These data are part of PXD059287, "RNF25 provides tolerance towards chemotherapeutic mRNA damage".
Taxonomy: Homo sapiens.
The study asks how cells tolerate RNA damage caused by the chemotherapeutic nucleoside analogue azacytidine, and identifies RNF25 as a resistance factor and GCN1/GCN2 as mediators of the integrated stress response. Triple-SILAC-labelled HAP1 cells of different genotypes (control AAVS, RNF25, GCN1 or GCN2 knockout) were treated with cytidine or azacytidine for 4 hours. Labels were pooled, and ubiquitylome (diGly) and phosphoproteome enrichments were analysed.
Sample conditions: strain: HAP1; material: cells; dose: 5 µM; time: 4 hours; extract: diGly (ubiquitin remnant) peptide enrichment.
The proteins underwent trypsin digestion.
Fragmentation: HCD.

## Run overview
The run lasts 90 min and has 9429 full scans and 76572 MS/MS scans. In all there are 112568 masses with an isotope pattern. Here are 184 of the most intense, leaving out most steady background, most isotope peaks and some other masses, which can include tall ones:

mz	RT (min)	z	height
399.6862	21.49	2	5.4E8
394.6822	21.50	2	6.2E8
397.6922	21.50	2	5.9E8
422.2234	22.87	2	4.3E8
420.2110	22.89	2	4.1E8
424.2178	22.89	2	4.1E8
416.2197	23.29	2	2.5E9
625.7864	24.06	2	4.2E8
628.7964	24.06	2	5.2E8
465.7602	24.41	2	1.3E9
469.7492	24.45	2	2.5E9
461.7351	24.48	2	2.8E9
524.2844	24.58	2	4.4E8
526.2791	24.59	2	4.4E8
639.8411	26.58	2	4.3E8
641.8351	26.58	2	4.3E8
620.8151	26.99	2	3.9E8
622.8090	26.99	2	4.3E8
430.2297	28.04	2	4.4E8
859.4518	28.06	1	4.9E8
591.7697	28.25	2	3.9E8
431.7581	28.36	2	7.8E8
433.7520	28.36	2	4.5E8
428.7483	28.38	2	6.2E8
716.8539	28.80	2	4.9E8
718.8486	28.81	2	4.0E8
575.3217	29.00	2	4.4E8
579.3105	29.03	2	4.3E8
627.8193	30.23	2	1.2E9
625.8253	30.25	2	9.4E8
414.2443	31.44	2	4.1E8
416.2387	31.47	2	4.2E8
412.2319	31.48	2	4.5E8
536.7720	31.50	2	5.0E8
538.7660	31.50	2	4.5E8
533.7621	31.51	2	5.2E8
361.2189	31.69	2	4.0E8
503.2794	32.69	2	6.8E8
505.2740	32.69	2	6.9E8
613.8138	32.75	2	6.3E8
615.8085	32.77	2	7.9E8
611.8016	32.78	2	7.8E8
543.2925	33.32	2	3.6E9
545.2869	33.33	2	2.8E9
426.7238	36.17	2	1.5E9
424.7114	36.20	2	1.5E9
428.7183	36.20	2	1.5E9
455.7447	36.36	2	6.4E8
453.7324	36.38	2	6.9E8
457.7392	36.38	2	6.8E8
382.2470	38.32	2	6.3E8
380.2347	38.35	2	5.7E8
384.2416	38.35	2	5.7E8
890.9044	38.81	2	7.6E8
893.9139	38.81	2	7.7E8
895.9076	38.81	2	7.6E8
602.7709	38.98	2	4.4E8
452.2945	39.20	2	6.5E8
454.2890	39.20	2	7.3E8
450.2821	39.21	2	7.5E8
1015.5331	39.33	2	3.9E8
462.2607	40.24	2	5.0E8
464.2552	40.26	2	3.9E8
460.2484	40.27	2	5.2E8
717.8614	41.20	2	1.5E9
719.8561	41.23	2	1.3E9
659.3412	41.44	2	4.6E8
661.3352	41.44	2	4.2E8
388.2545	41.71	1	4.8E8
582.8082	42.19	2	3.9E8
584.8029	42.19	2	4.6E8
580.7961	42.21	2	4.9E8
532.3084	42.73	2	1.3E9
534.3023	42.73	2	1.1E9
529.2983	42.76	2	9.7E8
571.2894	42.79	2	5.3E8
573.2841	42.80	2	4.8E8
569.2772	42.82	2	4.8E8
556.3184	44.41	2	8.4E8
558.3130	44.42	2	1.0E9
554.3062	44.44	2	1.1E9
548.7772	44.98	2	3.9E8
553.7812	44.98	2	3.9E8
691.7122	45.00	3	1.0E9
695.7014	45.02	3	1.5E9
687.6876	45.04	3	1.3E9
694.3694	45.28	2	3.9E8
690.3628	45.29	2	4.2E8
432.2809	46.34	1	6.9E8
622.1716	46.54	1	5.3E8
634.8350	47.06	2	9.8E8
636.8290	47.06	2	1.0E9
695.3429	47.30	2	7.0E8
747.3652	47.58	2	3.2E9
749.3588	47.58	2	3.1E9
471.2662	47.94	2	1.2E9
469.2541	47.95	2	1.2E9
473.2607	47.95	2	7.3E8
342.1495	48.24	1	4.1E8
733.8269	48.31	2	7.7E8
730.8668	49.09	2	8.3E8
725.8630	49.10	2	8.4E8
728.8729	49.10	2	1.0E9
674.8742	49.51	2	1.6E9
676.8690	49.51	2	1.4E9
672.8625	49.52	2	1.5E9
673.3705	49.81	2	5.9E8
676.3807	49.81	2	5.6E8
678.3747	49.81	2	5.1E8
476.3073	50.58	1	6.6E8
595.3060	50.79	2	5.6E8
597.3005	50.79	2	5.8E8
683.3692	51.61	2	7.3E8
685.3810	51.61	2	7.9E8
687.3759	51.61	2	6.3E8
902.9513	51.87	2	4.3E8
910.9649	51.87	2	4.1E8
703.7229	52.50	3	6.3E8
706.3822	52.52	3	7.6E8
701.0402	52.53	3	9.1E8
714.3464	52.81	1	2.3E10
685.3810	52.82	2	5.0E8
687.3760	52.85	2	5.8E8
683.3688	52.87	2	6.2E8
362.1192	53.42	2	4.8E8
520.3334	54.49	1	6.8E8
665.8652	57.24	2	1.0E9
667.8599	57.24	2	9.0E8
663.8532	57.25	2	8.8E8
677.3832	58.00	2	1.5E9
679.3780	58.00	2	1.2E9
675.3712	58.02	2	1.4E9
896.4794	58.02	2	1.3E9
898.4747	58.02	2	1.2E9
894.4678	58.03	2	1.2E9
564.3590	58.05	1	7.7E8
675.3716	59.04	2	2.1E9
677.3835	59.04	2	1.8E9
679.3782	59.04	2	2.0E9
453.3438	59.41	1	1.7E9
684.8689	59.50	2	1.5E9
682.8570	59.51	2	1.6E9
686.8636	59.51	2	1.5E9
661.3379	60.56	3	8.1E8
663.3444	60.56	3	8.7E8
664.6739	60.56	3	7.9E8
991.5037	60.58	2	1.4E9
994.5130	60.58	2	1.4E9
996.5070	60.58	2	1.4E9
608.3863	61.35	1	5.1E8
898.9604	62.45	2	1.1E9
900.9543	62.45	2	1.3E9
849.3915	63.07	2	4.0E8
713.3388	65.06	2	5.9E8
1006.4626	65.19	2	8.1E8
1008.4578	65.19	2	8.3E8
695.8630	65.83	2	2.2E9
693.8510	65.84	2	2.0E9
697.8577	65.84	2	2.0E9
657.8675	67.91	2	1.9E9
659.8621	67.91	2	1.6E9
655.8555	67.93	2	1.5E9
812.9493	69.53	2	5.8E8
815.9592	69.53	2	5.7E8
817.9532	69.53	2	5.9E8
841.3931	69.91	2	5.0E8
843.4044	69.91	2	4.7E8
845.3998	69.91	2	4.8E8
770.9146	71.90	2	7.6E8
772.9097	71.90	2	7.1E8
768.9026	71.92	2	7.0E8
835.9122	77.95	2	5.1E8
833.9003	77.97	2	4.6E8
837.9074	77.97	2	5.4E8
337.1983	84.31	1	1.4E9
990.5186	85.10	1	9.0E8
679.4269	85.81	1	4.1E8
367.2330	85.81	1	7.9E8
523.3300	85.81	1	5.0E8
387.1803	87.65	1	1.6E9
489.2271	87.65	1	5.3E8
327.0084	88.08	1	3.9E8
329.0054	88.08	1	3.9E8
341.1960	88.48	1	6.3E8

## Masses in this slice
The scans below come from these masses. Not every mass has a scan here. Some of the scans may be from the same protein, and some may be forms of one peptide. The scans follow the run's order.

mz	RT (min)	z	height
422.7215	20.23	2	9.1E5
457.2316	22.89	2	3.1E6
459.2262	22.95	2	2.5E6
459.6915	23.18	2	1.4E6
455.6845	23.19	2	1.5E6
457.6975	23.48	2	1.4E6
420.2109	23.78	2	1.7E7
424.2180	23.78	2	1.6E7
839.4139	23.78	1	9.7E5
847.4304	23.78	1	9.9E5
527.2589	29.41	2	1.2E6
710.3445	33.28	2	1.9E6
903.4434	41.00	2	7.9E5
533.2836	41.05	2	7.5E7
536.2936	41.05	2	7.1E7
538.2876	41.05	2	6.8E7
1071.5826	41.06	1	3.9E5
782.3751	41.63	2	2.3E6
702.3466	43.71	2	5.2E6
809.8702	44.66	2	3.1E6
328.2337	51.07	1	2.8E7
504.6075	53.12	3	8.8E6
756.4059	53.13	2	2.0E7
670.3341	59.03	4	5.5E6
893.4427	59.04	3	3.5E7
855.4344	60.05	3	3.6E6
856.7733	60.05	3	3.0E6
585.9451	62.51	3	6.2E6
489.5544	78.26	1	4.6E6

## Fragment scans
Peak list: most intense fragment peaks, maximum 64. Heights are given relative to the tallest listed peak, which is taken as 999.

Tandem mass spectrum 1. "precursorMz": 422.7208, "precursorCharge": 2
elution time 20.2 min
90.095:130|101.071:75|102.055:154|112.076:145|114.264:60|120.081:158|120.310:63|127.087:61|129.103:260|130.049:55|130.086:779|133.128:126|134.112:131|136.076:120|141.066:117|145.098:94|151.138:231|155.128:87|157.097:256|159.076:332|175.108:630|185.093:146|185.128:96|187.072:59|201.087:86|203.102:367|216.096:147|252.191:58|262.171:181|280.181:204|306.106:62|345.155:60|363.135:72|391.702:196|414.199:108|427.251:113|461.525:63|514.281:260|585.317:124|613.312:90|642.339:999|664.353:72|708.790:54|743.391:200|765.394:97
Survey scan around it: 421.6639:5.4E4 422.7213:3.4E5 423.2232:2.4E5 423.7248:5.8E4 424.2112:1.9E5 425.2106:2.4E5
Peak identities:
* 151.138 = y(1)
* 280.181 = y(2)
* 427.251 = y(3)
* 514.281 = y(4)
* 585.317 = y(5)
* 642.339 = y(6)
* 743.391 = y(7)
* 203.102 = b(2)
* 133.128 = y(1)-H2O
* 134.112 = y(1)-NH3
* 262.171 = y(2)-H2O
* 185.093 = b(2)-H2O
* 175.108 = a(2)
* 141.066 = int TG-H2O
* 159.076 = int TG
* 216.096 = int GAS
* 102.055 = imm(E)
* 120.081 = imm(F)
Assignment: TTGASFEK[Label:2H(4)] 99%
From: Secretory carrier-associated membrane protein 1 (SCAMP1, O15126)

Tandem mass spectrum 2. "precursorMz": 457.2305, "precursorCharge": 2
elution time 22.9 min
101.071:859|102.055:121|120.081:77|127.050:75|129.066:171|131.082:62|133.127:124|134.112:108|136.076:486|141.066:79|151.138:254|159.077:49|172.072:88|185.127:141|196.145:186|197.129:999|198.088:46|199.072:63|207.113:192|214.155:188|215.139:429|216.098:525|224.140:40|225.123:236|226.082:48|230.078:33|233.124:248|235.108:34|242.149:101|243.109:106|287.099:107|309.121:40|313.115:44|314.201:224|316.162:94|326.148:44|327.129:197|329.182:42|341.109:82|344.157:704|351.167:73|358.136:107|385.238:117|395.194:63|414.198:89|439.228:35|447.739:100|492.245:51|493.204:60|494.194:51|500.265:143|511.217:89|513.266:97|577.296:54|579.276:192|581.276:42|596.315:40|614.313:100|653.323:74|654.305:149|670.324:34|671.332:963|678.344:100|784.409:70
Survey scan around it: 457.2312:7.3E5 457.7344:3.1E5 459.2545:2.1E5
Peak identities:
* 151.138 = y(1)
* 314.201 = y(2)
* 385.238 = y(3)
* 500.265 = y(4)
* 614.313 = y(5)
* 671.332 = y(6)
* 784.409 = y(7)
* 414.198 = b(4)
* 133.127 = y(1)-H2O
* 134.112 = y(1)-NH3
* 653.323 = y(6)-H2O
* 654.305 = y(6)-NH3
* 225.123 = b(2)-H2O
* 511.217 = b(5)-H2O
* 102.055 = a(1)
* 215.139 = a(2)
* 287.099 = int GND
* 358.136 = int GNDA
* 136.076 = imm(Y)
Assignment: ELGNDAYK[Label:2H(4)] 99%
From: Stress-induced-phosphoprotein 1 (STIP1, P31948)

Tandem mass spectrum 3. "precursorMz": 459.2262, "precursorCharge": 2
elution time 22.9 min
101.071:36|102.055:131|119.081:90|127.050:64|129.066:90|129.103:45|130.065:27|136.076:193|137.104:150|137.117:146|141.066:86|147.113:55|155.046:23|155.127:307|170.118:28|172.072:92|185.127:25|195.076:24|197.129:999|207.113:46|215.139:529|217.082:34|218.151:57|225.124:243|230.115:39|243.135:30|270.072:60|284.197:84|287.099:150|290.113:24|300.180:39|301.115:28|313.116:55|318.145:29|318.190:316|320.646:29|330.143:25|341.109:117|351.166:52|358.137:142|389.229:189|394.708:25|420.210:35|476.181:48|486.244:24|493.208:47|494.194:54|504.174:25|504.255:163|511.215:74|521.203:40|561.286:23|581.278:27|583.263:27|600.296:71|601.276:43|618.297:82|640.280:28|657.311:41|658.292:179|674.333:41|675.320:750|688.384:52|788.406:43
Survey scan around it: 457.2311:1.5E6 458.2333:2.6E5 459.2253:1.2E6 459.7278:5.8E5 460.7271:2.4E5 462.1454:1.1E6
Against scan 2, the neutral mass is about 3.99 Da heavier. Shifted by that mass: that scan's y(1) to 155.127, y(2) to 318.190, y(3) to 389.229, y(4) to 504.255, y(5) to 618.297.
Peak identities:
* 155.127 = y(1)
* 318.190 = y(2)
* 389.229 = y(3)
* 504.255 = y(4)
* 618.297 = y(5)
* 675.320 = y(6)
* 788.406 = y(7)
* 394.708 = y(7)++
* 243.135 = b(2)
* 137.117 = y(1)-H2O
* 300.180 = y(2)-H2O
* 486.244 = y(4)-H2O
* 601.276 = y(5)-NH3
* 657.311 = y(6)-H2O
* 658.292 = y(6)-NH3
* 225.124 = b(2)-H2O
* 511.215 = b(5)-H2O
* 102.055 = a(1)
* 215.139 = a(2)
* 172.072 = int GN
* 287.099 = int GND
* 301.115 = int NDA
* 358.137 = int GNDA
* 136.076 = imm(Y)
Assignment: ELGNDAYK[Label:13C(6)15N(2)] 99%
From: Stress-induced-phosphoprotein 1 (STIP1, P31948)

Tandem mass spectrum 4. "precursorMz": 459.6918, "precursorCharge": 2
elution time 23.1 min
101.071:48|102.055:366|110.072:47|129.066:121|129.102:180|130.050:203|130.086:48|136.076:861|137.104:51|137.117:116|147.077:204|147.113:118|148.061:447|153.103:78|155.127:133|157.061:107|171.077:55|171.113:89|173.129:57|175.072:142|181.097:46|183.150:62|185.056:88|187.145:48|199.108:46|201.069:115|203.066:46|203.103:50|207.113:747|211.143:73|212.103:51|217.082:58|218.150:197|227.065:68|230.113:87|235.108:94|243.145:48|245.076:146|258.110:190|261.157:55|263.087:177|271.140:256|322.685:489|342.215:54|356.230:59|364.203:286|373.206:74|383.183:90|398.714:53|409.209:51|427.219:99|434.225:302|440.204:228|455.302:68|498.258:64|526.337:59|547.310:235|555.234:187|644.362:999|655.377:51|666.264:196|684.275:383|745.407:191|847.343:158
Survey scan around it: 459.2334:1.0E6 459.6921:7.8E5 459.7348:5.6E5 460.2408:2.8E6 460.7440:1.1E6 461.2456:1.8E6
Peak identities:
* 155.127 = y(1)
* 383.183 = y(2)
* 440.204 = y(3)
* 555.234 = y(4)
* 684.275 = y(5)
* 847.343 = y(6)
* 235.108 = b(2)
* 137.117 = y(1)-H2O
* 666.264 = y(5)-H2O
* 207.113 = a(2)
* 102.055 = imm(E)
* 136.076 = imm(Y)
Assignment: AYEDGC[+125.0477]K[+8.0142] 90%
From: Stress-induced-phosphoprotein 1 (STIP1, P31948)

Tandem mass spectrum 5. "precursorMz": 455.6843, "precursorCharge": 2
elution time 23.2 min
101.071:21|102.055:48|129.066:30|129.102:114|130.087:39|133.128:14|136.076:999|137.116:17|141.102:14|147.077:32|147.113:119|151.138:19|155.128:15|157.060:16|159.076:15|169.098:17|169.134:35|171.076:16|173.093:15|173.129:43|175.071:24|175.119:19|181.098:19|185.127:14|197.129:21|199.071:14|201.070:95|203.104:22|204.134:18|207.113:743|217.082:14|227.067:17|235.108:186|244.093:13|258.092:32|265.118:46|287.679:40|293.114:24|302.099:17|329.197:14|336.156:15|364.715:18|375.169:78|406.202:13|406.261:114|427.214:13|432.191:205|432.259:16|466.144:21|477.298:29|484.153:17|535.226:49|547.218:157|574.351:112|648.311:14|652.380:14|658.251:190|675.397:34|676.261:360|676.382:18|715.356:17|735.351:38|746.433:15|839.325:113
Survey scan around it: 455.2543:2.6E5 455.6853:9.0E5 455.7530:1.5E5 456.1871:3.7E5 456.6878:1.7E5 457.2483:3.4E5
Compared with scan 4, the neutral mass is about 8.01 Da lighter. Recurring here: scan 4's b(2). Shifted by that mass: that scan's y(1) to 147.113, y(2) to 375.169, y(3) to 432.191, y(4) to 547.218, y(5) to 676.261.
Peak identities:
* 147.113 = y(1)
* 375.169 = y(2)
* 432.191 = y(3)
* 547.218 = y(4)
* 676.261 = y(5)
* 839.325 = y(6)
* 235.108 = b(2)
* 129.102 = y(1)-H2O
* 130.087 = y(1)-NH3
* 658.251 = y(5)-H2O
* 207.113 = a(2)
* 336.156 = a(3)
* 265.118 = int YE-CO
* 293.114 = int YE
* 302.099 = int EDG
* 102.055 = imm(E)
* 136.076 = imm(Y)
Assignment: AYEDGC[+125.0477]K 90%
From: Stress-induced-phosphoprotein 1 (STIP1, P31948)

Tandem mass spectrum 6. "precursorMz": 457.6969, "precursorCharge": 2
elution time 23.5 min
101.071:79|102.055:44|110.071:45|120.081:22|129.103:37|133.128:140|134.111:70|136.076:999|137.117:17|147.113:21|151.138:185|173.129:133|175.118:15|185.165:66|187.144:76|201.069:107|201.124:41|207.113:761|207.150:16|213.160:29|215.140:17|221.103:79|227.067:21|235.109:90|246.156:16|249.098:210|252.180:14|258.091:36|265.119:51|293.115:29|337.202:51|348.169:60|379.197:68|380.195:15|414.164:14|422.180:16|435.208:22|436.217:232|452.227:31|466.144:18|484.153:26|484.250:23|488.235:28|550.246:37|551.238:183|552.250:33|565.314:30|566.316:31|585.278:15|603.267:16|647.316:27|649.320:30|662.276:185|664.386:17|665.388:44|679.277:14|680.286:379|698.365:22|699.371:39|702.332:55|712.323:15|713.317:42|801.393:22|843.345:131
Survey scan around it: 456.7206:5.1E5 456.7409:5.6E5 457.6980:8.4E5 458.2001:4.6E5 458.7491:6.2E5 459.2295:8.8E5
Relative to scan 5, the neutral mass is about 4.03 Da heavier. Shared peaks include scan 5's b(2). Moved by the same mass: scan 5's y(1) to 151.138, y(2) to 379.197, y(3) to 436.217, y(4) to 551.238, y(5) to 680.286.
Peak identities:
* 151.138 = y(1)
* 379.197 = y(2)
* 436.217 = y(3)
* 551.238 = y(4)
* 680.286 = y(5)
* 843.345 = y(6)
* 422.180 = y(6)++
* 235.109 = b(2)
* 133.128 = y(1)-H2O
* 134.111 = y(1)-NH3
* 662.276 = y(5)-H2O
* 207.113 = a(2)
* 265.119 = int YE-CO
* 293.115 = int YE
* 102.055 = imm(E)
* 136.076 = imm(Y)
Assignment: AYEDGC[+125.0477]K[+4.0251] 90%
From: Stress-induced-phosphoprotein 1 (STIP1, P31948)

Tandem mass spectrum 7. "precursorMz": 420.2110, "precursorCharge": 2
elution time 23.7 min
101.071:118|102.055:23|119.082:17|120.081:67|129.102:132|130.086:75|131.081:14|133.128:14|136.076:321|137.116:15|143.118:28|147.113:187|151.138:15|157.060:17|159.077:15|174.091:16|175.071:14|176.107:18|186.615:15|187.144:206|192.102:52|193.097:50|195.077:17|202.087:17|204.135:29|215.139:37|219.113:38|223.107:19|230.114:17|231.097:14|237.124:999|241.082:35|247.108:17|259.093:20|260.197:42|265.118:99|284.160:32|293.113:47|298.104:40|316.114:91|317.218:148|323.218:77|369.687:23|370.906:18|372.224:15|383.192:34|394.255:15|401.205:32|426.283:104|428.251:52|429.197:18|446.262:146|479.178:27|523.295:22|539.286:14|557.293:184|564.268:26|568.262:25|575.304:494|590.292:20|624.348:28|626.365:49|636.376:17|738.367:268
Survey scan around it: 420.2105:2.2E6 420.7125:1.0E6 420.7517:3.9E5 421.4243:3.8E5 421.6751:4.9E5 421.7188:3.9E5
Peak identities:
* 147.113 = y(1)
* 260.197 = y(2)
* 317.218 = y(3)
* 446.262 = y(4)
* 575.304 = y(5)
* 738.367 = y(6)
* 369.687 = y(6)++
* 265.118 = b(2)
* 129.102 = y(1)-H2O
* 130.086 = y(1)-NH3
* 428.251 = y(4)-H2O
* 557.293 = y(5)-H2O
* 247.108 = b(2)-H2O
* 237.124 = a(2)
* 231.097 = int EE-CO
* 241.082 = int EE-H2O
* 259.093 = int EE
* 293.113 = int YE
* 298.104 = int EEG-H2O
* 316.114 = int EEG
* 429.197 = int EEGL
* 479.178 = int YEEG
* 102.055 = imm(E)
* 136.076 = imm(Y)
Assignment: TYEEGLK 99%
From: Stress-induced-phosphoprotein 1 (STIP1, P31948)

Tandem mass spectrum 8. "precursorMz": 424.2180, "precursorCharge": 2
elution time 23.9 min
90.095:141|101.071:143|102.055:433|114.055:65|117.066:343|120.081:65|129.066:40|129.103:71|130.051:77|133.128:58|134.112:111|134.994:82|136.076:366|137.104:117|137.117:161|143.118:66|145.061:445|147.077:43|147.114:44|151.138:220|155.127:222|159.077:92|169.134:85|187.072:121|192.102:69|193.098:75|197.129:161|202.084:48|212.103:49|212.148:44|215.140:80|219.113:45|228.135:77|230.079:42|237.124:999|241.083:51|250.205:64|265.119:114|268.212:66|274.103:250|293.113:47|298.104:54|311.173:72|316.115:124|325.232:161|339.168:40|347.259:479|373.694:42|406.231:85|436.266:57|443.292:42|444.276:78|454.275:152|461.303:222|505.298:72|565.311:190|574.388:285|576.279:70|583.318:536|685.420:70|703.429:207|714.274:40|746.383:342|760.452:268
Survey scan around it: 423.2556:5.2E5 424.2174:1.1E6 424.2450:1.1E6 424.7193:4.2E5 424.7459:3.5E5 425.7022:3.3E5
Against scan 7, the neutral mass is about 8.01 Da heavier. The peaks in common include that scan's b(2). Moved by the same mass: scan 7's y(1) to 155.127, y(2) to 268.212, y(3) to 325.232, y(4) to 454.275, y(5) to 583.318.
Peak identities:
* 155.127 = y(1)
* 268.212 = y(2)
* 325.232 = y(3)
* 454.275 = y(4)
* 583.318 = y(5)
* 746.383 = y(6)
* 373.694 = y(6)++
* 265.119 = b(2)
* 137.117 = y(1)-H2O
* 436.266 = y(4)-H2O
* 565.311 = y(5)-H2O
* 237.124 = a(2)
* 298.104 = int EEG-H2O
* 316.115 = int EEG
* 102.055 = imm(E)
* 136.076 = imm(Y)
Assignment: TYEEGLK[Label:13C(6)15N(2)] 99%
From: Stress-induced-phosphoprotein 1 (STIP1, P31948)

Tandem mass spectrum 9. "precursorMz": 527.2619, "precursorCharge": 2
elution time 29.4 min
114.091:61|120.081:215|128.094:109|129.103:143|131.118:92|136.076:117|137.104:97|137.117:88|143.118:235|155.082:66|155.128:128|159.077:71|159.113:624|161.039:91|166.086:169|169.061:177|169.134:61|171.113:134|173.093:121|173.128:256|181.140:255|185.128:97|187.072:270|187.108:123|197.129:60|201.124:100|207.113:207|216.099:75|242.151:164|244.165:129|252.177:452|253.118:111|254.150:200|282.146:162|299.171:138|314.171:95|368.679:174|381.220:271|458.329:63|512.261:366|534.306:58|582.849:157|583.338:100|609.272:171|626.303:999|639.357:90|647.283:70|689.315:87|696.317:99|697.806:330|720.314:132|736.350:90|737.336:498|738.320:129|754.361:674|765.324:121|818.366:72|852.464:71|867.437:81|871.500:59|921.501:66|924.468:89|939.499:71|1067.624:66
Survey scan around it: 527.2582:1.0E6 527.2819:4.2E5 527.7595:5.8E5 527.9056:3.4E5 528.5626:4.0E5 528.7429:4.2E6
Peak identities:
* 181.140 = y(1)
* 252.177 = y(2)
* 381.220 = y(3)
* 512.261 = y(4)
* 626.303 = y(5)
* 754.361 = y(6)
* 924.468 = y(8)
* 187.072 = b(2)
* 609.272 = y(5)-NH3
* 736.350 = y(6)-H2O
* 737.336 = y(6)-NH3
* 368.679 = y(6)-H2O++
* 169.061 = b(2)-H2O
* 282.146 = b(3)-H2O
* 159.077 = a(2)
* 143.118 = int GL-CO
* 171.113 = int GL
* 242.151 = int LQ
* 299.171 = int GLQ
Assignment: EGLQNMEAR[Label:13C(6)] 99%
From: Stress-induced-phosphoprotein 1 (STIP1, P31948)

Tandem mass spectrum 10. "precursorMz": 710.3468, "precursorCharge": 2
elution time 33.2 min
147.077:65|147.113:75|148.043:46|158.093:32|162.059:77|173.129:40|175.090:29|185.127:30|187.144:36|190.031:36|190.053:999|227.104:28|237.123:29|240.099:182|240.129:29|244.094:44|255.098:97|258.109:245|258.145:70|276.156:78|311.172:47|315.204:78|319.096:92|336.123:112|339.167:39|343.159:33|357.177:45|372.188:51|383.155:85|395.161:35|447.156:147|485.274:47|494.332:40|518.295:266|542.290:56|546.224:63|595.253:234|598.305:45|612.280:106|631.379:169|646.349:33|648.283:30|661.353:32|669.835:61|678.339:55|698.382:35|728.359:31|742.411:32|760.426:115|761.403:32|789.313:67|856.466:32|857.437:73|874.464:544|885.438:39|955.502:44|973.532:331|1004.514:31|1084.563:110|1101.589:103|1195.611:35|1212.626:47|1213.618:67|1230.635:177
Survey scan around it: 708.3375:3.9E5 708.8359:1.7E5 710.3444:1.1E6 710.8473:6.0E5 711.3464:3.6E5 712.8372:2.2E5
Peak identities:
* 147.113 = y(1)
* 276.156 = y(2)
* 518.295 = y(3)
* 631.379 = y(4)
* 760.426 = y(5)
* 874.464 = y(6)
* 973.532 = y(7)
* 1101.589 = y(8)
* 1230.635 = y(9)
* 190.053 = b(1)
* 319.096 = b(2)
* 447.156 = b(3)
* 546.224 = b(4)
* 789.313 = b(6)
* 258.145 = y(2)-H2O
* 742.411 = y(5)-H2O
* 857.437 = y(6)-NH3
* 1084.563 = y(8)-NH3
* 542.290 = y(8)-H2O++
* 1212.626 = y(9)-H2O
* 1213.618 = y(9)-NH3
* 255.098 = b(2)-CH4SO
* 383.155 = b(3)-CH4SO
* 162.059 = a(1)
* 240.099 = int EQ-H2O
* 244.094 = int NE
* 258.109 = int EQ
* 339.167 = int EQV-H2O
* 343.159 = int VNE
* 357.177 = int EQV
* 372.188 = int K[GG]E
* 485.274 = int ELK[GG]
Assignment: [Acetyl]-M[Oxidation]EQVNELK[GG]EK 99%
From: Stress-induced-phosphoprotein 1 (STIP1, P31948)

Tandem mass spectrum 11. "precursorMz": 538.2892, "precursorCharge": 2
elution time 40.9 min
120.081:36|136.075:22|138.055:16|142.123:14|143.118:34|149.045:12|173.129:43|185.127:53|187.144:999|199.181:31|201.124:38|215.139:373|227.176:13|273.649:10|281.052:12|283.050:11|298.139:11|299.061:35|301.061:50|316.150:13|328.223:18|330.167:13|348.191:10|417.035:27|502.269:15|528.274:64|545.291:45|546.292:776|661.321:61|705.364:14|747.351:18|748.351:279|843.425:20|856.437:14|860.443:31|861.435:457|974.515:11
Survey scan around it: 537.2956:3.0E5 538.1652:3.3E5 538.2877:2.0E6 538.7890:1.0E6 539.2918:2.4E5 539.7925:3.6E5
Peak identities:
* 185.127 = y(1)
* 348.191 = y(2)
* 546.292 = y(4)
* 273.649 = y(4)++
* 661.321 = y(5)
* 748.351 = y(6)
* 861.435 = y(7)
* 974.515 = y(8)
* 215.139 = b(2)
* 328.223 = b(3)
* 843.425 = y(7)-H2O
* 187.144 = a(2)
* 173.129 = int LS-CO
* 199.181 = int LL-CO
* 201.124 = int LS
* 227.176 = int LL
* 298.139 = int LSD-H2O
* 316.150 = int LSD
* 136.075 = imm(Y)
Assignment: TLLSDPTYR[Label:13C(6)15N(4)] 99%
From: Stress-induced-phosphoprotein 1 (STIP1, P31948)

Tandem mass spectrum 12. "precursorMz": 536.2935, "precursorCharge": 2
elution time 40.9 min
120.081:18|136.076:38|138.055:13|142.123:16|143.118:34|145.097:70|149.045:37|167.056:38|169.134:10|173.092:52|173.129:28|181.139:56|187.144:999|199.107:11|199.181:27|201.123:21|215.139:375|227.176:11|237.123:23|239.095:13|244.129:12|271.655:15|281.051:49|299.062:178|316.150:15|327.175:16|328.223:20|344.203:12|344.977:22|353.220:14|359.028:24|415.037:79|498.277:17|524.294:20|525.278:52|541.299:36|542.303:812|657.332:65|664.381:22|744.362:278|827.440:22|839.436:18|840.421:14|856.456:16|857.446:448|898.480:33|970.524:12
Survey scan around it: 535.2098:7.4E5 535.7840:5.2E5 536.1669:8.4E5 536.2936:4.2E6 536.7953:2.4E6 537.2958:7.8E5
Compared with scan 11, this peptide measures about 3.99 Da lighter. Recurring here: that scan's b(2) and b(3). Moved by the same mass, divided by the ion's charge: scan 11's y(1) to 181.139, y(2) to 344.203, y(4) to 542.303, y(4)++ to 271.655, y(5) to 657.332.
Peak identities:
* 181.139 = y(1)
* 344.203 = y(2)
* 542.303 = y(4)
* 271.655 = y(4)++
* 657.332 = y(5)
* 744.362 = y(6)
* 857.446 = y(7)
* 970.524 = y(8)
* 215.139 = b(2)
* 328.223 = b(3)
* 327.175 = y(2)-NH3
* 524.294 = y(4)-H2O
* 525.278 = y(4)-NH3
* 839.436 = y(7)-H2O
* 840.421 = y(7)-NH3
* 187.144 = a(2)
* 173.129 = int LS-CO
* 199.107 = int PT
* 199.181 = int LL-CO
* 201.123 = int LS
* 227.176 = int LL
* 316.150 = int LSD
* 136.076 = imm(Y)
Assignment: TLLSDPTYR[Label:13C(6)] 99%
From: Stress-induced-phosphoprotein 1 (STIP1, P31948)

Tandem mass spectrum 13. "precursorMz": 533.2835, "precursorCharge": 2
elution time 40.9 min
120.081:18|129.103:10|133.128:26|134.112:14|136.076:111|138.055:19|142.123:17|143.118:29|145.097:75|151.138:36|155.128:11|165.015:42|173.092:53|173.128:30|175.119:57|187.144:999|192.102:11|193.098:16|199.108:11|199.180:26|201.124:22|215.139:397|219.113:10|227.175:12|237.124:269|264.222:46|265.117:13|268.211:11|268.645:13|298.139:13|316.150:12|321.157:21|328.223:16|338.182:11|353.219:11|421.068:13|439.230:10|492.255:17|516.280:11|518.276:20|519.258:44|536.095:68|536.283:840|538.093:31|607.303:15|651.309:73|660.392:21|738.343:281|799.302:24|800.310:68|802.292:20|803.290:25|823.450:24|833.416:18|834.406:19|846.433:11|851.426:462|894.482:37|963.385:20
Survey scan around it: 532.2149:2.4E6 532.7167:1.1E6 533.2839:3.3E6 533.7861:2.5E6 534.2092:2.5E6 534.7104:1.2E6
Relative to scan 12, this peptide measures about 6.02 Da lighter. The peaks in common include scan 12's b(2) and b(3). Shifted by that mass, divided by the ion's charge: that scan's y(1) to 175.119, y(2) to 338.182, y(4) to 536.283, y(4)++ to 268.645, y(5) to 651.309.
Peak identities:
* 175.119 = y(1)
* 338.182 = y(2)
* 439.230 = y(3)
* 536.283 = y(4)
* 268.645 = y(4)++
* 651.309 = y(5)
* 738.343 = y(6)
* 851.426 = y(7)
* 215.139 = b(2)
* 328.223 = b(3)
* 321.157 = y(2)-NH3
* 518.276 = y(4)-H2O
* 519.258 = y(4)-NH3
* 833.416 = y(7)-H2O
* 834.406 = y(7)-NH3
* 187.144 = a(2)
* 173.128 = int LS-CO
* 199.108 = int PT
* 199.180 = int LL-CO
* 201.124 = int LS
* 227.175 = int LL
* 237.124 = int TY-CO
* 265.117 = int TY
* 298.139 = int LSD-H2O
* 316.150 = int LSD
* 136.076 = imm(Y)
Assignment: TLLSDPTYR 99%
From: Stress-induced-phosphoprotein 1 (STIP1, P31948)

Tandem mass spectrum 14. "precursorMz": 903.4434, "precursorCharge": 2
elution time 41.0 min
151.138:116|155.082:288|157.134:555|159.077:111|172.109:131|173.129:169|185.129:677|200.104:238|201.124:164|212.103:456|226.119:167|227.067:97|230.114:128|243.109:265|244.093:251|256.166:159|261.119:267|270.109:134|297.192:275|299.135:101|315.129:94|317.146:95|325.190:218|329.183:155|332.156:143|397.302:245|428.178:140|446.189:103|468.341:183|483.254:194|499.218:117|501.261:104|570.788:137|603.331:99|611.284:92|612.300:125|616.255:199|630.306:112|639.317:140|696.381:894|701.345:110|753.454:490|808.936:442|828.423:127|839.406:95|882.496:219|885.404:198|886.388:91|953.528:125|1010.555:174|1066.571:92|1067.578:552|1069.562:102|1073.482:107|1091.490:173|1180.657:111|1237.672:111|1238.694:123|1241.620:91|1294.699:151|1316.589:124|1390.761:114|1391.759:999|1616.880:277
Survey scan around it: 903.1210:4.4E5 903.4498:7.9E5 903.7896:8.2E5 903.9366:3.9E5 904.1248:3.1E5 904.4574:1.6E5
Peak identities:
* 261.119 = y(2)
* 332.156 = y(3)
* 201.124 = b(2)
* 329.183 = b(3)
* 501.261 = b(5)
* 828.423 = b(9)
* 243.109 = y(2)-H2O
* 244.093 = y(2)-NH3
* 315.129 = y(3)-NH3
* 483.254 = b(5)-H2O
* 173.129 = a(2)
Assignment: TVQTAAANAASTAASSAAQN 85% or something unlisted 15%
From: Secretory carrier-associated membrane protein 1 (SCAMP1, O15126)

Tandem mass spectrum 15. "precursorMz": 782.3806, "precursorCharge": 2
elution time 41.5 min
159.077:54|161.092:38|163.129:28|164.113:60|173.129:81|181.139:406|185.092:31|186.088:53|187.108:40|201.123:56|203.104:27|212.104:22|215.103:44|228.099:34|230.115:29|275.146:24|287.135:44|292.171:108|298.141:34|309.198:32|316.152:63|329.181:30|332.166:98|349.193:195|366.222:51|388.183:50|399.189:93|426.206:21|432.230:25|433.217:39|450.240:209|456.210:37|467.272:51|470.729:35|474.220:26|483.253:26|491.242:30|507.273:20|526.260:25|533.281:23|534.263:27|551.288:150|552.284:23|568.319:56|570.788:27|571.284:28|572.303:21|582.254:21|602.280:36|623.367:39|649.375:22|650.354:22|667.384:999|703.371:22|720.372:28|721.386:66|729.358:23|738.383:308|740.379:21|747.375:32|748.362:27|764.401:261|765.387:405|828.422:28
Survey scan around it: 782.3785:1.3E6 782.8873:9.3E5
Compared with scan 14, this peptide measures about 242.13 Da lighter. Recurring here: scan 14's b(2), b(3) and b(9).
Peak identities:
* 161.092 = y(2)
* 201.123 = b(2)
* 329.181 = b(3)
* 572.303 = b(6)
* 828.422 = b(9)
* 230.115 = y(3)-H2O
* 388.183 = y(5)-H2O
* 483.253 = b(5)-H2O
* 173.129 = a(2)
Assignment: TVQTAAANAASTAASSAA 60% or something unlisted 40%
From: Secretory carrier-associated membrane protein 1 (SCAMP1, O15126), if the peptide is right

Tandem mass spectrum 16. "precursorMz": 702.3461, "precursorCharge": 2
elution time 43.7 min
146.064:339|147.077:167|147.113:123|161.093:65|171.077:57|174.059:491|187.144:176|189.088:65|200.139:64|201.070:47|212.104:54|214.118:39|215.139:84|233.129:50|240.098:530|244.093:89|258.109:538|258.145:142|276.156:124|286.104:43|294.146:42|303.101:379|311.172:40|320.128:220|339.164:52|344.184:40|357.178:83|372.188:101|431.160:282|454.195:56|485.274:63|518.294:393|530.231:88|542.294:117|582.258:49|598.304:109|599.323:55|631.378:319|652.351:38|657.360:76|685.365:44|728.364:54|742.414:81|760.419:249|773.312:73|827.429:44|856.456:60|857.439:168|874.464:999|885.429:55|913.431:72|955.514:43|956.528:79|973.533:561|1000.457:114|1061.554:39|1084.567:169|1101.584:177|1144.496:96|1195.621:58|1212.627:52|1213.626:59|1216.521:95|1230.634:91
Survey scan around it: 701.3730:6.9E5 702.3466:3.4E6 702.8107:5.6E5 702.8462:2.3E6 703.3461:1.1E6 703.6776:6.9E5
Relative to scan 10, the neutral mass is about 16.00 Da lighter. Recurring here: that scan's y(2), y(3), y(4), y(5), y(6), y(7), y(8) and y(9). Moved by the same mass: scan 10's b(2) to 303.101, b(3) to 431.160, b(4) to 530.231, b(6) to 773.312.
Peak identities:
* 147.113 = y(1)
* 276.156 = y(2)
* 518.294 = y(3)
* 631.378 = y(4)
* 760.419 = y(5)
* 874.464 = y(6)
* 973.533 = y(7)
* 1101.584 = y(8)
* 1230.634 = y(9)
* 174.059 = b(1)
* 303.101 = b(2)
* 431.160 = b(3)
* 530.231 = b(4)
* 773.312 = b(6)
* 258.145 = y(2)-H2O
* 742.414 = y(5)-H2O
* 856.456 = y(6)-H2O
* 857.439 = y(6)-NH3
* 955.514 = y(7)-H2O
* 1084.567 = y(8)-NH3
* 542.294 = y(8)-H2O++
* 1212.627 = y(9)-H2O
* 146.064 = a(1)
* 214.118 = int VN
* 240.098 = int EQ-H2O
* 244.093 = int NE
* 258.109 = int EQ
* 339.164 = int EQV-H2O
* 357.178 = int EQV
* 372.188 = int K[GG]E
* 485.274 = int ELK[GG]
* 1213.626 = y(9)-H2O isotope
Assignment: [Acetyl]-MEQVNELK[GG]EK 99%
From: Stress-induced-phosphoprotein 1 (STIP1, P31948)

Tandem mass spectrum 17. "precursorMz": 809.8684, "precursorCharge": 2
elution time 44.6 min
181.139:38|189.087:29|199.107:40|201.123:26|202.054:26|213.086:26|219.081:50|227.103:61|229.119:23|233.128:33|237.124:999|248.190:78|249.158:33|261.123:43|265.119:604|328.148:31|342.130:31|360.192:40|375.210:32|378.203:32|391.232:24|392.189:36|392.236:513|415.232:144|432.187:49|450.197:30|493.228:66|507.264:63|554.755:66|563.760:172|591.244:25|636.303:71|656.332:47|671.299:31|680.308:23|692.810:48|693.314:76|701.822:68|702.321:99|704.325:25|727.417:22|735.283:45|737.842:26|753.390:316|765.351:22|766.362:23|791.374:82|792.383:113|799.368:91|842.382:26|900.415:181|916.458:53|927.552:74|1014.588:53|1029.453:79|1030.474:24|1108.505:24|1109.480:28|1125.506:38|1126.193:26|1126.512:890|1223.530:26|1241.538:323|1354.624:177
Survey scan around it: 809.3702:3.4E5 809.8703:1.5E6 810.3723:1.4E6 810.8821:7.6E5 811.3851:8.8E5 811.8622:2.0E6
Peak identities:
* 181.139 = y(1)
* 392.236 = y(3)
* 507.264 = y(4)
* 636.303 = y(5)
* 799.368 = y(6)
* 900.415 = y(7)
* 1029.453 = y(8)
* 1126.512 = y(9)
* 563.760 = y(9)++
* 1241.538 = y(10)
* 1354.624 = y(11)
* 265.119 = b(2)
* 378.203 = b(3)
* 493.228 = b(4)
* 375.210 = y(3)-NH3
* 1108.505 = y(9)-H2O
* 1109.480 = y(9)-NH3
* 554.755 = y(9)-H2O++
* 1223.530 = y(10)-H2O
* 360.192 = b(3)-H2O
* 237.124 = a(2)
* 199.107 = int PE-CO
* 201.123 = int ID-CO
* 213.086 = int DP
* 227.103 = int PE
* 229.119 = int ID
* 328.148 = int PET
* 342.130 = int DPE
* 735.283 = int PETYED
Assignment: TYIDPETYEDPNR[Label:13C(6)] 99%
From: Ephrin type-A receptor 7 (EPHA7, Q15375)

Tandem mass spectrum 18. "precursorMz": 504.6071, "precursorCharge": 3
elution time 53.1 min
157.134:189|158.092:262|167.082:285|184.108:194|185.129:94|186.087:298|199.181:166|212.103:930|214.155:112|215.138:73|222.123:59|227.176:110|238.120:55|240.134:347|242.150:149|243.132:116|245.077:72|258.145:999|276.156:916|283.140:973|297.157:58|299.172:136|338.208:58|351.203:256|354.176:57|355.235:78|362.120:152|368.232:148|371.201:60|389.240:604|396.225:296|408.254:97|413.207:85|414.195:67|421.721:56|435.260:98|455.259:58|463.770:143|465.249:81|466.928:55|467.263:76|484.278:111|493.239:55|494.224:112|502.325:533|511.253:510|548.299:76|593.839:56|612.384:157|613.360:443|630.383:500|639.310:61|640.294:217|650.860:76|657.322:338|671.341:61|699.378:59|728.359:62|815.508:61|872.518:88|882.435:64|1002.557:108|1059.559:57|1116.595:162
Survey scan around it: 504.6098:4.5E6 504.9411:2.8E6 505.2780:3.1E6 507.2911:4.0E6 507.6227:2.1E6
Peak identities:
* 276.156 = y(2)
* 389.240 = y(3)
* 502.325 = y(4)
* 630.383 = y(5)
* 872.518 = y(6)
* 1116.595 = y(8)
* 650.860 = y(10)++
* 212.103 = b(2)
* 283.140 = b(3)
* 396.225 = b(4)
* 511.253 = b(5)
* 640.294 = b(6)
* 882.435 = b(7)
* 258.145 = y(2)-H2O
* 613.360 = y(5)-NH3
* 493.239 = b(5)-H2O
* 494.224 = b(5)-NH3
* 184.108 = a(2)
* 368.232 = a(4)
* 157.134 = int AL-CO
* 158.092 = int NA-CO
* 185.129 = int AL
* 186.087 = int NA
* 199.181 = int LI-CO
* 214.155 = int QL-CO
* 215.138 = int IE-CO
* 227.176 = int LI
* 242.150 = int QL
* 243.132 = int IE
* 245.077 = int DE
* 299.172 = int NAL
* 355.235 = int QLI
* 371.201 = int K[GG]Q
* 484.278 = int QLIE
Assignment: PNALDEK[GG]QLIEK 99%
From: ADP-ribosylation factor-like protein 8B (ARL8B, Q9NVJ2)

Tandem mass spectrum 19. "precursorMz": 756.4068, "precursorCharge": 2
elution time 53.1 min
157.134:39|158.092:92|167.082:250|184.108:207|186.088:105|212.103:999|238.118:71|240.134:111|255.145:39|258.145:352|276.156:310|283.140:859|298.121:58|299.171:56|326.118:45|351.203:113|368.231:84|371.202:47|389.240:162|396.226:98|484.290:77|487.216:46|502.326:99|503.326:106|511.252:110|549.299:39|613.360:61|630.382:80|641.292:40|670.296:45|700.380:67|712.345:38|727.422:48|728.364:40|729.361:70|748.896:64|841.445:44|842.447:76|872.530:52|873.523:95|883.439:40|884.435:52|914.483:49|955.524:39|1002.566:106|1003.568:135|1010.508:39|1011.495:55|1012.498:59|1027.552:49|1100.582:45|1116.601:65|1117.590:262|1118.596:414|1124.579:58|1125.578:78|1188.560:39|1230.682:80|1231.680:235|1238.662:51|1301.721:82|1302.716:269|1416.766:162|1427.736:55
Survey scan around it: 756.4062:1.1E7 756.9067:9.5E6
Same neutral mass as scan 18, at another charge and at about the same time. Recurring here: scan 18's b(4), b(5), y(2), y(3), y(4), y(5), y(6) and y(8).
Peak identities:
* 276.156 = y(2)
* 389.240 = y(3)
* 502.326 = y(4)
* 630.382 = y(5)
* 872.530 = y(6)
* 1116.601 = y(8)
* 212.103 = b(2)
* 283.140 = b(3)
* 396.226 = b(4)
* 511.252 = b(5)
* 258.145 = y(2)-H2O
* 613.360 = y(5)-NH3
* 184.108 = a(2)
* 255.145 = a(3)
* 368.231 = a(4)
* 158.092 = int NA-CO
* 186.088 = int NA
* 299.171 = int NAL
* 371.202 = int K[GG]Q
* 484.290 = int K[GG]QL
* 487.216 = int DEK[GG]
Assignment: PNALDEK[GG]QLIEK 99%
From: ADP-ribosylation factor-like protein 8B (ARL8B, Q9NVJ2)

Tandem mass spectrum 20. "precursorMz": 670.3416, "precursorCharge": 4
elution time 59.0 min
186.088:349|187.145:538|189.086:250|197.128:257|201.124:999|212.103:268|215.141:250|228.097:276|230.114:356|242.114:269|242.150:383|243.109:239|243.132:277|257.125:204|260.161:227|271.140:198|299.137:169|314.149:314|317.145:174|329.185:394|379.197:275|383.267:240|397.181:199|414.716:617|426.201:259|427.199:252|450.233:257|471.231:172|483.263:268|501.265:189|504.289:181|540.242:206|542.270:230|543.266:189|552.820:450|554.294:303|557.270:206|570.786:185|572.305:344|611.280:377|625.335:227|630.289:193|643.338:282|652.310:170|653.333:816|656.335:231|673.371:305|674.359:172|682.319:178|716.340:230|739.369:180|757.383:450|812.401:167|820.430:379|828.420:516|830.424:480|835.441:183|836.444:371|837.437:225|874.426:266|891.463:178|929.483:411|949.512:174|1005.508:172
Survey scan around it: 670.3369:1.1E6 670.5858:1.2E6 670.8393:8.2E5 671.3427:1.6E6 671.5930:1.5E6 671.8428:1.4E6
Relative to scan 14, the neutral mass is about 872.47 Da heavier. Recurring here: scan 14's b(2), b(3), b(5) and b(9).
Peak identities:
* 260.161 = y(2)
* 673.371 = y(5)
* 820.430 = y(6)
* 891.463 = y(7)
* 1005.508 = y(8)
* 201.124 = b(2)
* 329.185 = b(3)
* 501.265 = b(5)
* 572.305 = b(6)
* 643.338 = b(7)
* 757.383 = b(8)
* 828.420 = b(9)
* 242.150 = y(2)-H2O
* 243.132 = y(2)-NH3
* 656.335 = y(5)-NH3
* 874.426 = y(7)-NH3
* 716.340 = y(13)-H2O++
* 483.263 = b(5)-H2O
* 554.294 = b(6)-H2O
* 625.335 = b(7)-H2O
* 739.369 = b(8)-H2O
* 212.103 = int AAS-H2O
* 230.114 = int AAS
* 257.125 = int AAN
* 271.140 = int AAQ
* 317.145 = int AASS
* 542.270 = int K[GG]GNQ
Assignment: TVQTAAANAASTAASSAAQNAFK[GG]GNQI 90%
From: Secretory carrier-associated membrane protein 1 (SCAMP1, O15126)

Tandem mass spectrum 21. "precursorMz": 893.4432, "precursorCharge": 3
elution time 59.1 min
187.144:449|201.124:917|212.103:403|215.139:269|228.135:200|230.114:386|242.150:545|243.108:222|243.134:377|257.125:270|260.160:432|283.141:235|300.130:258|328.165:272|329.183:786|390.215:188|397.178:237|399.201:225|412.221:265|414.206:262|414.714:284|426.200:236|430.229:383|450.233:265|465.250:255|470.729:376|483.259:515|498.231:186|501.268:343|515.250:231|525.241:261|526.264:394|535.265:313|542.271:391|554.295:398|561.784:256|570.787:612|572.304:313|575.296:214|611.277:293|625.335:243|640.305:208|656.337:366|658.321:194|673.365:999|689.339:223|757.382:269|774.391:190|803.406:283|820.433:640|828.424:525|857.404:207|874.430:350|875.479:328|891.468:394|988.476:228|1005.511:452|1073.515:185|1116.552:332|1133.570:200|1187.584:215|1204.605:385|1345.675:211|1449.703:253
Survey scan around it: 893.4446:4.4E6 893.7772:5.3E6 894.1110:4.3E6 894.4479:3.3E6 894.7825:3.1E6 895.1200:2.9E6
Same neutral mass as scan 20, at another charge and at about the same time. The peaks in common include that scan's b(6), b(8), b(9), y(2), y(5), y(6), y(7) and y(8).
Peak identities:
* 260.160 = y(2)
* 673.365 = y(5)
* 820.433 = y(6)
* 891.468 = y(7)
* 1005.511 = y(8)
* 1133.570 = y(9)
* 1204.605 = y(10)
* 1449.703 = y(13)
* 201.124 = b(2)
* 329.183 = b(3)
* 430.229 = b(4)
* 501.268 = b(5)
* 572.304 = b(6)
* 757.382 = b(8)
* 828.424 = b(9)
* 242.150 = y(2)-H2O
* 243.134 = y(2)-NH3
* 656.337 = y(5)-NH3
* 803.406 = y(6)-NH3
* 874.430 = y(7)-NH3
* 988.476 = y(8)-NH3
* 1116.552 = y(9)-NH3
* 1187.584 = y(10)-NH3
* 412.221 = b(4)-H2O
* 483.259 = b(5)-H2O
* 554.295 = b(6)-H2O
* 625.335 = b(7)-H2O
* 212.103 = int QT-H2O
* 228.135 = int VQ
* 230.114 = int QT
* 243.108 = int QN
* 257.125 = int AAN
* 300.130 = int GNQ
* 390.215 = int FK[GG]
* 542.271 = int K[GG]GNQ
* 575.296 = int NAFK[GG]
Assignment: TVQTAAANAASTAASSAAQNAFK[GG]GNQI 99%
From: Secretory carrier-associated membrane protein 1 (SCAMP1, O15126)

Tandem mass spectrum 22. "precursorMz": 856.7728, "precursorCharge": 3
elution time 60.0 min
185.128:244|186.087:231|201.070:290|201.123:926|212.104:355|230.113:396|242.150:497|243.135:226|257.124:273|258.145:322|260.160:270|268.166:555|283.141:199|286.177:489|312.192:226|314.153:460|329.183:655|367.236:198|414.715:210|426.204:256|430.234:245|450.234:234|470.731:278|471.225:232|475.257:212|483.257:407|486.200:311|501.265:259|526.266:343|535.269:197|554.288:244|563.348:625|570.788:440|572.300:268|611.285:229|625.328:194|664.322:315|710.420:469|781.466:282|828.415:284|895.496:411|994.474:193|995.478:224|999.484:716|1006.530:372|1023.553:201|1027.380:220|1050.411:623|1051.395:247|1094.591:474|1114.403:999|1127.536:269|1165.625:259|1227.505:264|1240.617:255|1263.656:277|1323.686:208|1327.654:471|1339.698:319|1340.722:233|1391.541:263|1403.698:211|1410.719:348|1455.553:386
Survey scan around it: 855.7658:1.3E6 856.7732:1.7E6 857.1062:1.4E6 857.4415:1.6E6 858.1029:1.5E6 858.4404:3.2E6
Against scan 21, the neutral mass is about 110.01 Da lighter. Shared peaks include scan 21's b(2), b(3), b(4), b(5), b(6), b(9) and y(2). Moved by the same mass: that scan's y(5) to 563.348, y(6) to 710.420, y(8) to 895.496, y(9) to 1023.553, y(10) to 1094.591.
Peak identities:
* 260.160 = y(2)
* 563.348 = y(5)
* 710.420 = y(6)
* 895.496 = y(8)
* 1023.553 = y(9)
* 1094.591 = y(10)
* 1165.625 = y(11)
* 1339.698 = y(13)
* 1410.719 = y(14)
* 201.123 = b(2)
* 329.183 = b(3)
* 430.234 = b(4)
* 501.265 = b(5)
* 572.300 = b(6)
* 828.415 = b(9)
* 1403.698 = b(16)
* 242.150 = y(2)-H2O
* 243.135 = y(2)-NH3
* 1006.530 = y(9)-NH3
* 483.257 = b(5)-H2O
* 554.288 = b(6)-H2O
* 625.328 = b(7)-H2O
* 212.104 = int AAS-H2O
* 230.113 = int AAS
* 257.124 = int AAN
Assignment: TVQTAAANAASTAASSAAQNAFK[Label:2H(4)]GNQI 99%
From: Secretory carrier-associated membrane protein 1 (SCAMP1, O15126)

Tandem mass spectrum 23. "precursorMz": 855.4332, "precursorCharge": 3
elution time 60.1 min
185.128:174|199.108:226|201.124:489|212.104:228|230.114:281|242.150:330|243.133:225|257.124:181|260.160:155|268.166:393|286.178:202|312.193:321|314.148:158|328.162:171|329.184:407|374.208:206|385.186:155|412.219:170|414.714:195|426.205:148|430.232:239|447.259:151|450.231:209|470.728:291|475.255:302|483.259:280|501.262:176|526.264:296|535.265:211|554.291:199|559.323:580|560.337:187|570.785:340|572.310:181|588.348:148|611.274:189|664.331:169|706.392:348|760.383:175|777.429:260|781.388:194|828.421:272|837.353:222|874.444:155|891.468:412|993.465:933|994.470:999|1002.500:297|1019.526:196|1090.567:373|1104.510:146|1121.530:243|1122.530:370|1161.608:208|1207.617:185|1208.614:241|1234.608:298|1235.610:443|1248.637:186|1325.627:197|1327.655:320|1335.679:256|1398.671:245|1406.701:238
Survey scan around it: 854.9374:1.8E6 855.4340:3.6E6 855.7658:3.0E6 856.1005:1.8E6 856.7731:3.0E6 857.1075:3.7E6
Against scan 22, the neutral mass is about 4.02 Da lighter. Shared peaks include that scan's b(2), b(3), b(4), b(5), b(6), b(9) and y(2). Shifted by that mass: scan 22's y(5) to 559.323, y(6) to 706.392, y(8) to 891.468, y(9) to 1019.526, y(10) to 1090.567.
Peak identities:
* 260.160 = y(2)
* 374.208 = y(3)
* 559.323 = y(5)
* 706.392 = y(6)
* 777.429 = y(7)
* 891.468 = y(8)
* 1019.526 = y(9)
* 1090.567 = y(10)
* 1161.608 = y(11)
* 1248.637 = y(12)
* 1335.679 = y(13)
* 1406.701 = y(14)
* 201.124 = b(2)
* 329.184 = b(3)
* 430.232 = b(4)
* 501.262 = b(5)
* 572.310 = b(6)
* 828.421 = b(9)
* 242.150 = y(2)-H2O
* 243.133 = y(2)-NH3
* 874.444 = y(8)-NH3
* 1002.500 = y(9)-NH3
* 781.388 = y(16)-NH3++
* 412.219 = b(4)-H2O
* 483.259 = b(5)-H2O
* 554.291 = b(6)-H2O
* 212.104 = int AAS-H2O
* 230.114 = int AAS
* 257.124 = int AAN
* 314.148 = int AQN
* 328.162 = int AAAN
* 385.186 = int AAQN
Assignment: TVQTAAANAASTAASSAAQNAFKGNQI 99%
From: Secretory carrier-associated membrane protein 1 (SCAMP1, O15126)

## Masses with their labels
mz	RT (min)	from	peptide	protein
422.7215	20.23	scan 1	TTGASFEK[Label:2H(4)]	SCAMP1
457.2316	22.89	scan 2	ELGNDAYK[Label:2H(4)]	STIP1
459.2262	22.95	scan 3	ELGNDAYK[Label:13C(6)15N(2)]	STIP1
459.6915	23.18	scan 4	AYEDGC[+125.0477]K[+8.0142]	STIP1
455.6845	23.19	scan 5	AYEDGC[+125.0477]K	STIP1
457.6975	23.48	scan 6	AYEDGC[+125.0477]K[+4.0251]	STIP1
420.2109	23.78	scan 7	TYEEGLK	STIP1
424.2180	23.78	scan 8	TYEEGLK[Label:13C(6)15N(2)]	STIP1
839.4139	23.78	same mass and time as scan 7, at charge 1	TYEEGLK	STIP1
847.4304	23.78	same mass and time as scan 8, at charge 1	TYEEGLK[Label:13C(6)15N(2)]	STIP1
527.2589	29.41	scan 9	EGLQNMEAR[Label:13C(6)]	STIP1
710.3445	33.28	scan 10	[Acetyl]-M[Oxidation]EQVNELK[GG]EK	STIP1
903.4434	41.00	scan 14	TVQTAAANAASTAASSAAQN	SCAMP1
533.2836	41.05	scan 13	TLLSDPTYR	STIP1
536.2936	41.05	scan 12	TLLSDPTYR[Label:13C(6)]	STIP1
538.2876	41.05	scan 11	TLLSDPTYR[Label:13C(6)15N(4)]	STIP1
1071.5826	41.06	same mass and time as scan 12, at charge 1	TLLSDPTYR[Label:13C(6)]	STIP1
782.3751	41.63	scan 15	TVQTAAANAASTAASSAA (uncertain)	SCAMP1, if the peptide is right
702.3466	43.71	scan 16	[Acetyl]-MEQVNELK[GG]EK	STIP1
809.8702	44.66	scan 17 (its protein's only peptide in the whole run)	TYIDPETYEDPNR[Label:13C(6)]	EPHA7 (rests on one peptide)
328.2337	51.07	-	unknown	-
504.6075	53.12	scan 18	PNALDEK[GG]QLIEK	ARL8B
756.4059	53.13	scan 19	PNALDEK[GG]QLIEK	ARL8B
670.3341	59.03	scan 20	TVQTAAANAASTAASSAAQNAFK[GG]GNQI	SCAMP1
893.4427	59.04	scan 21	TVQTAAANAASTAASSAAQNAFK[GG]GNQI	SCAMP1
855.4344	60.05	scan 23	TVQTAAANAASTAASSAAQNAFKGNQI	SCAMP1
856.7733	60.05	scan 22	TVQTAAANAASTAASSAAQNAFK[Label:2H(4)]GNQI	SCAMP1
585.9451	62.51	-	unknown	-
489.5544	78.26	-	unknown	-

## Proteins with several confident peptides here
- Scans 1, 14, 20, 21, 22 and 23: 3 peptides of Secretory carrier-associated membrane protein 1 (SCAMP1, O15126). These scans cover residues 291-298 and 312-338 of its 338 residues. Scan 15 may belong here too.
- Scans 2, 3, 4, 5, 6, 7, 8, 9, 10, 11, 12, 13 and 16: 6 peptides of Stress-induced-phosphoprotein 1 (STIP1, P31948). These scans cover residues 1-10, 57-63, 94-100, 110-118, 145-153 and 230-237 of its 543 residues.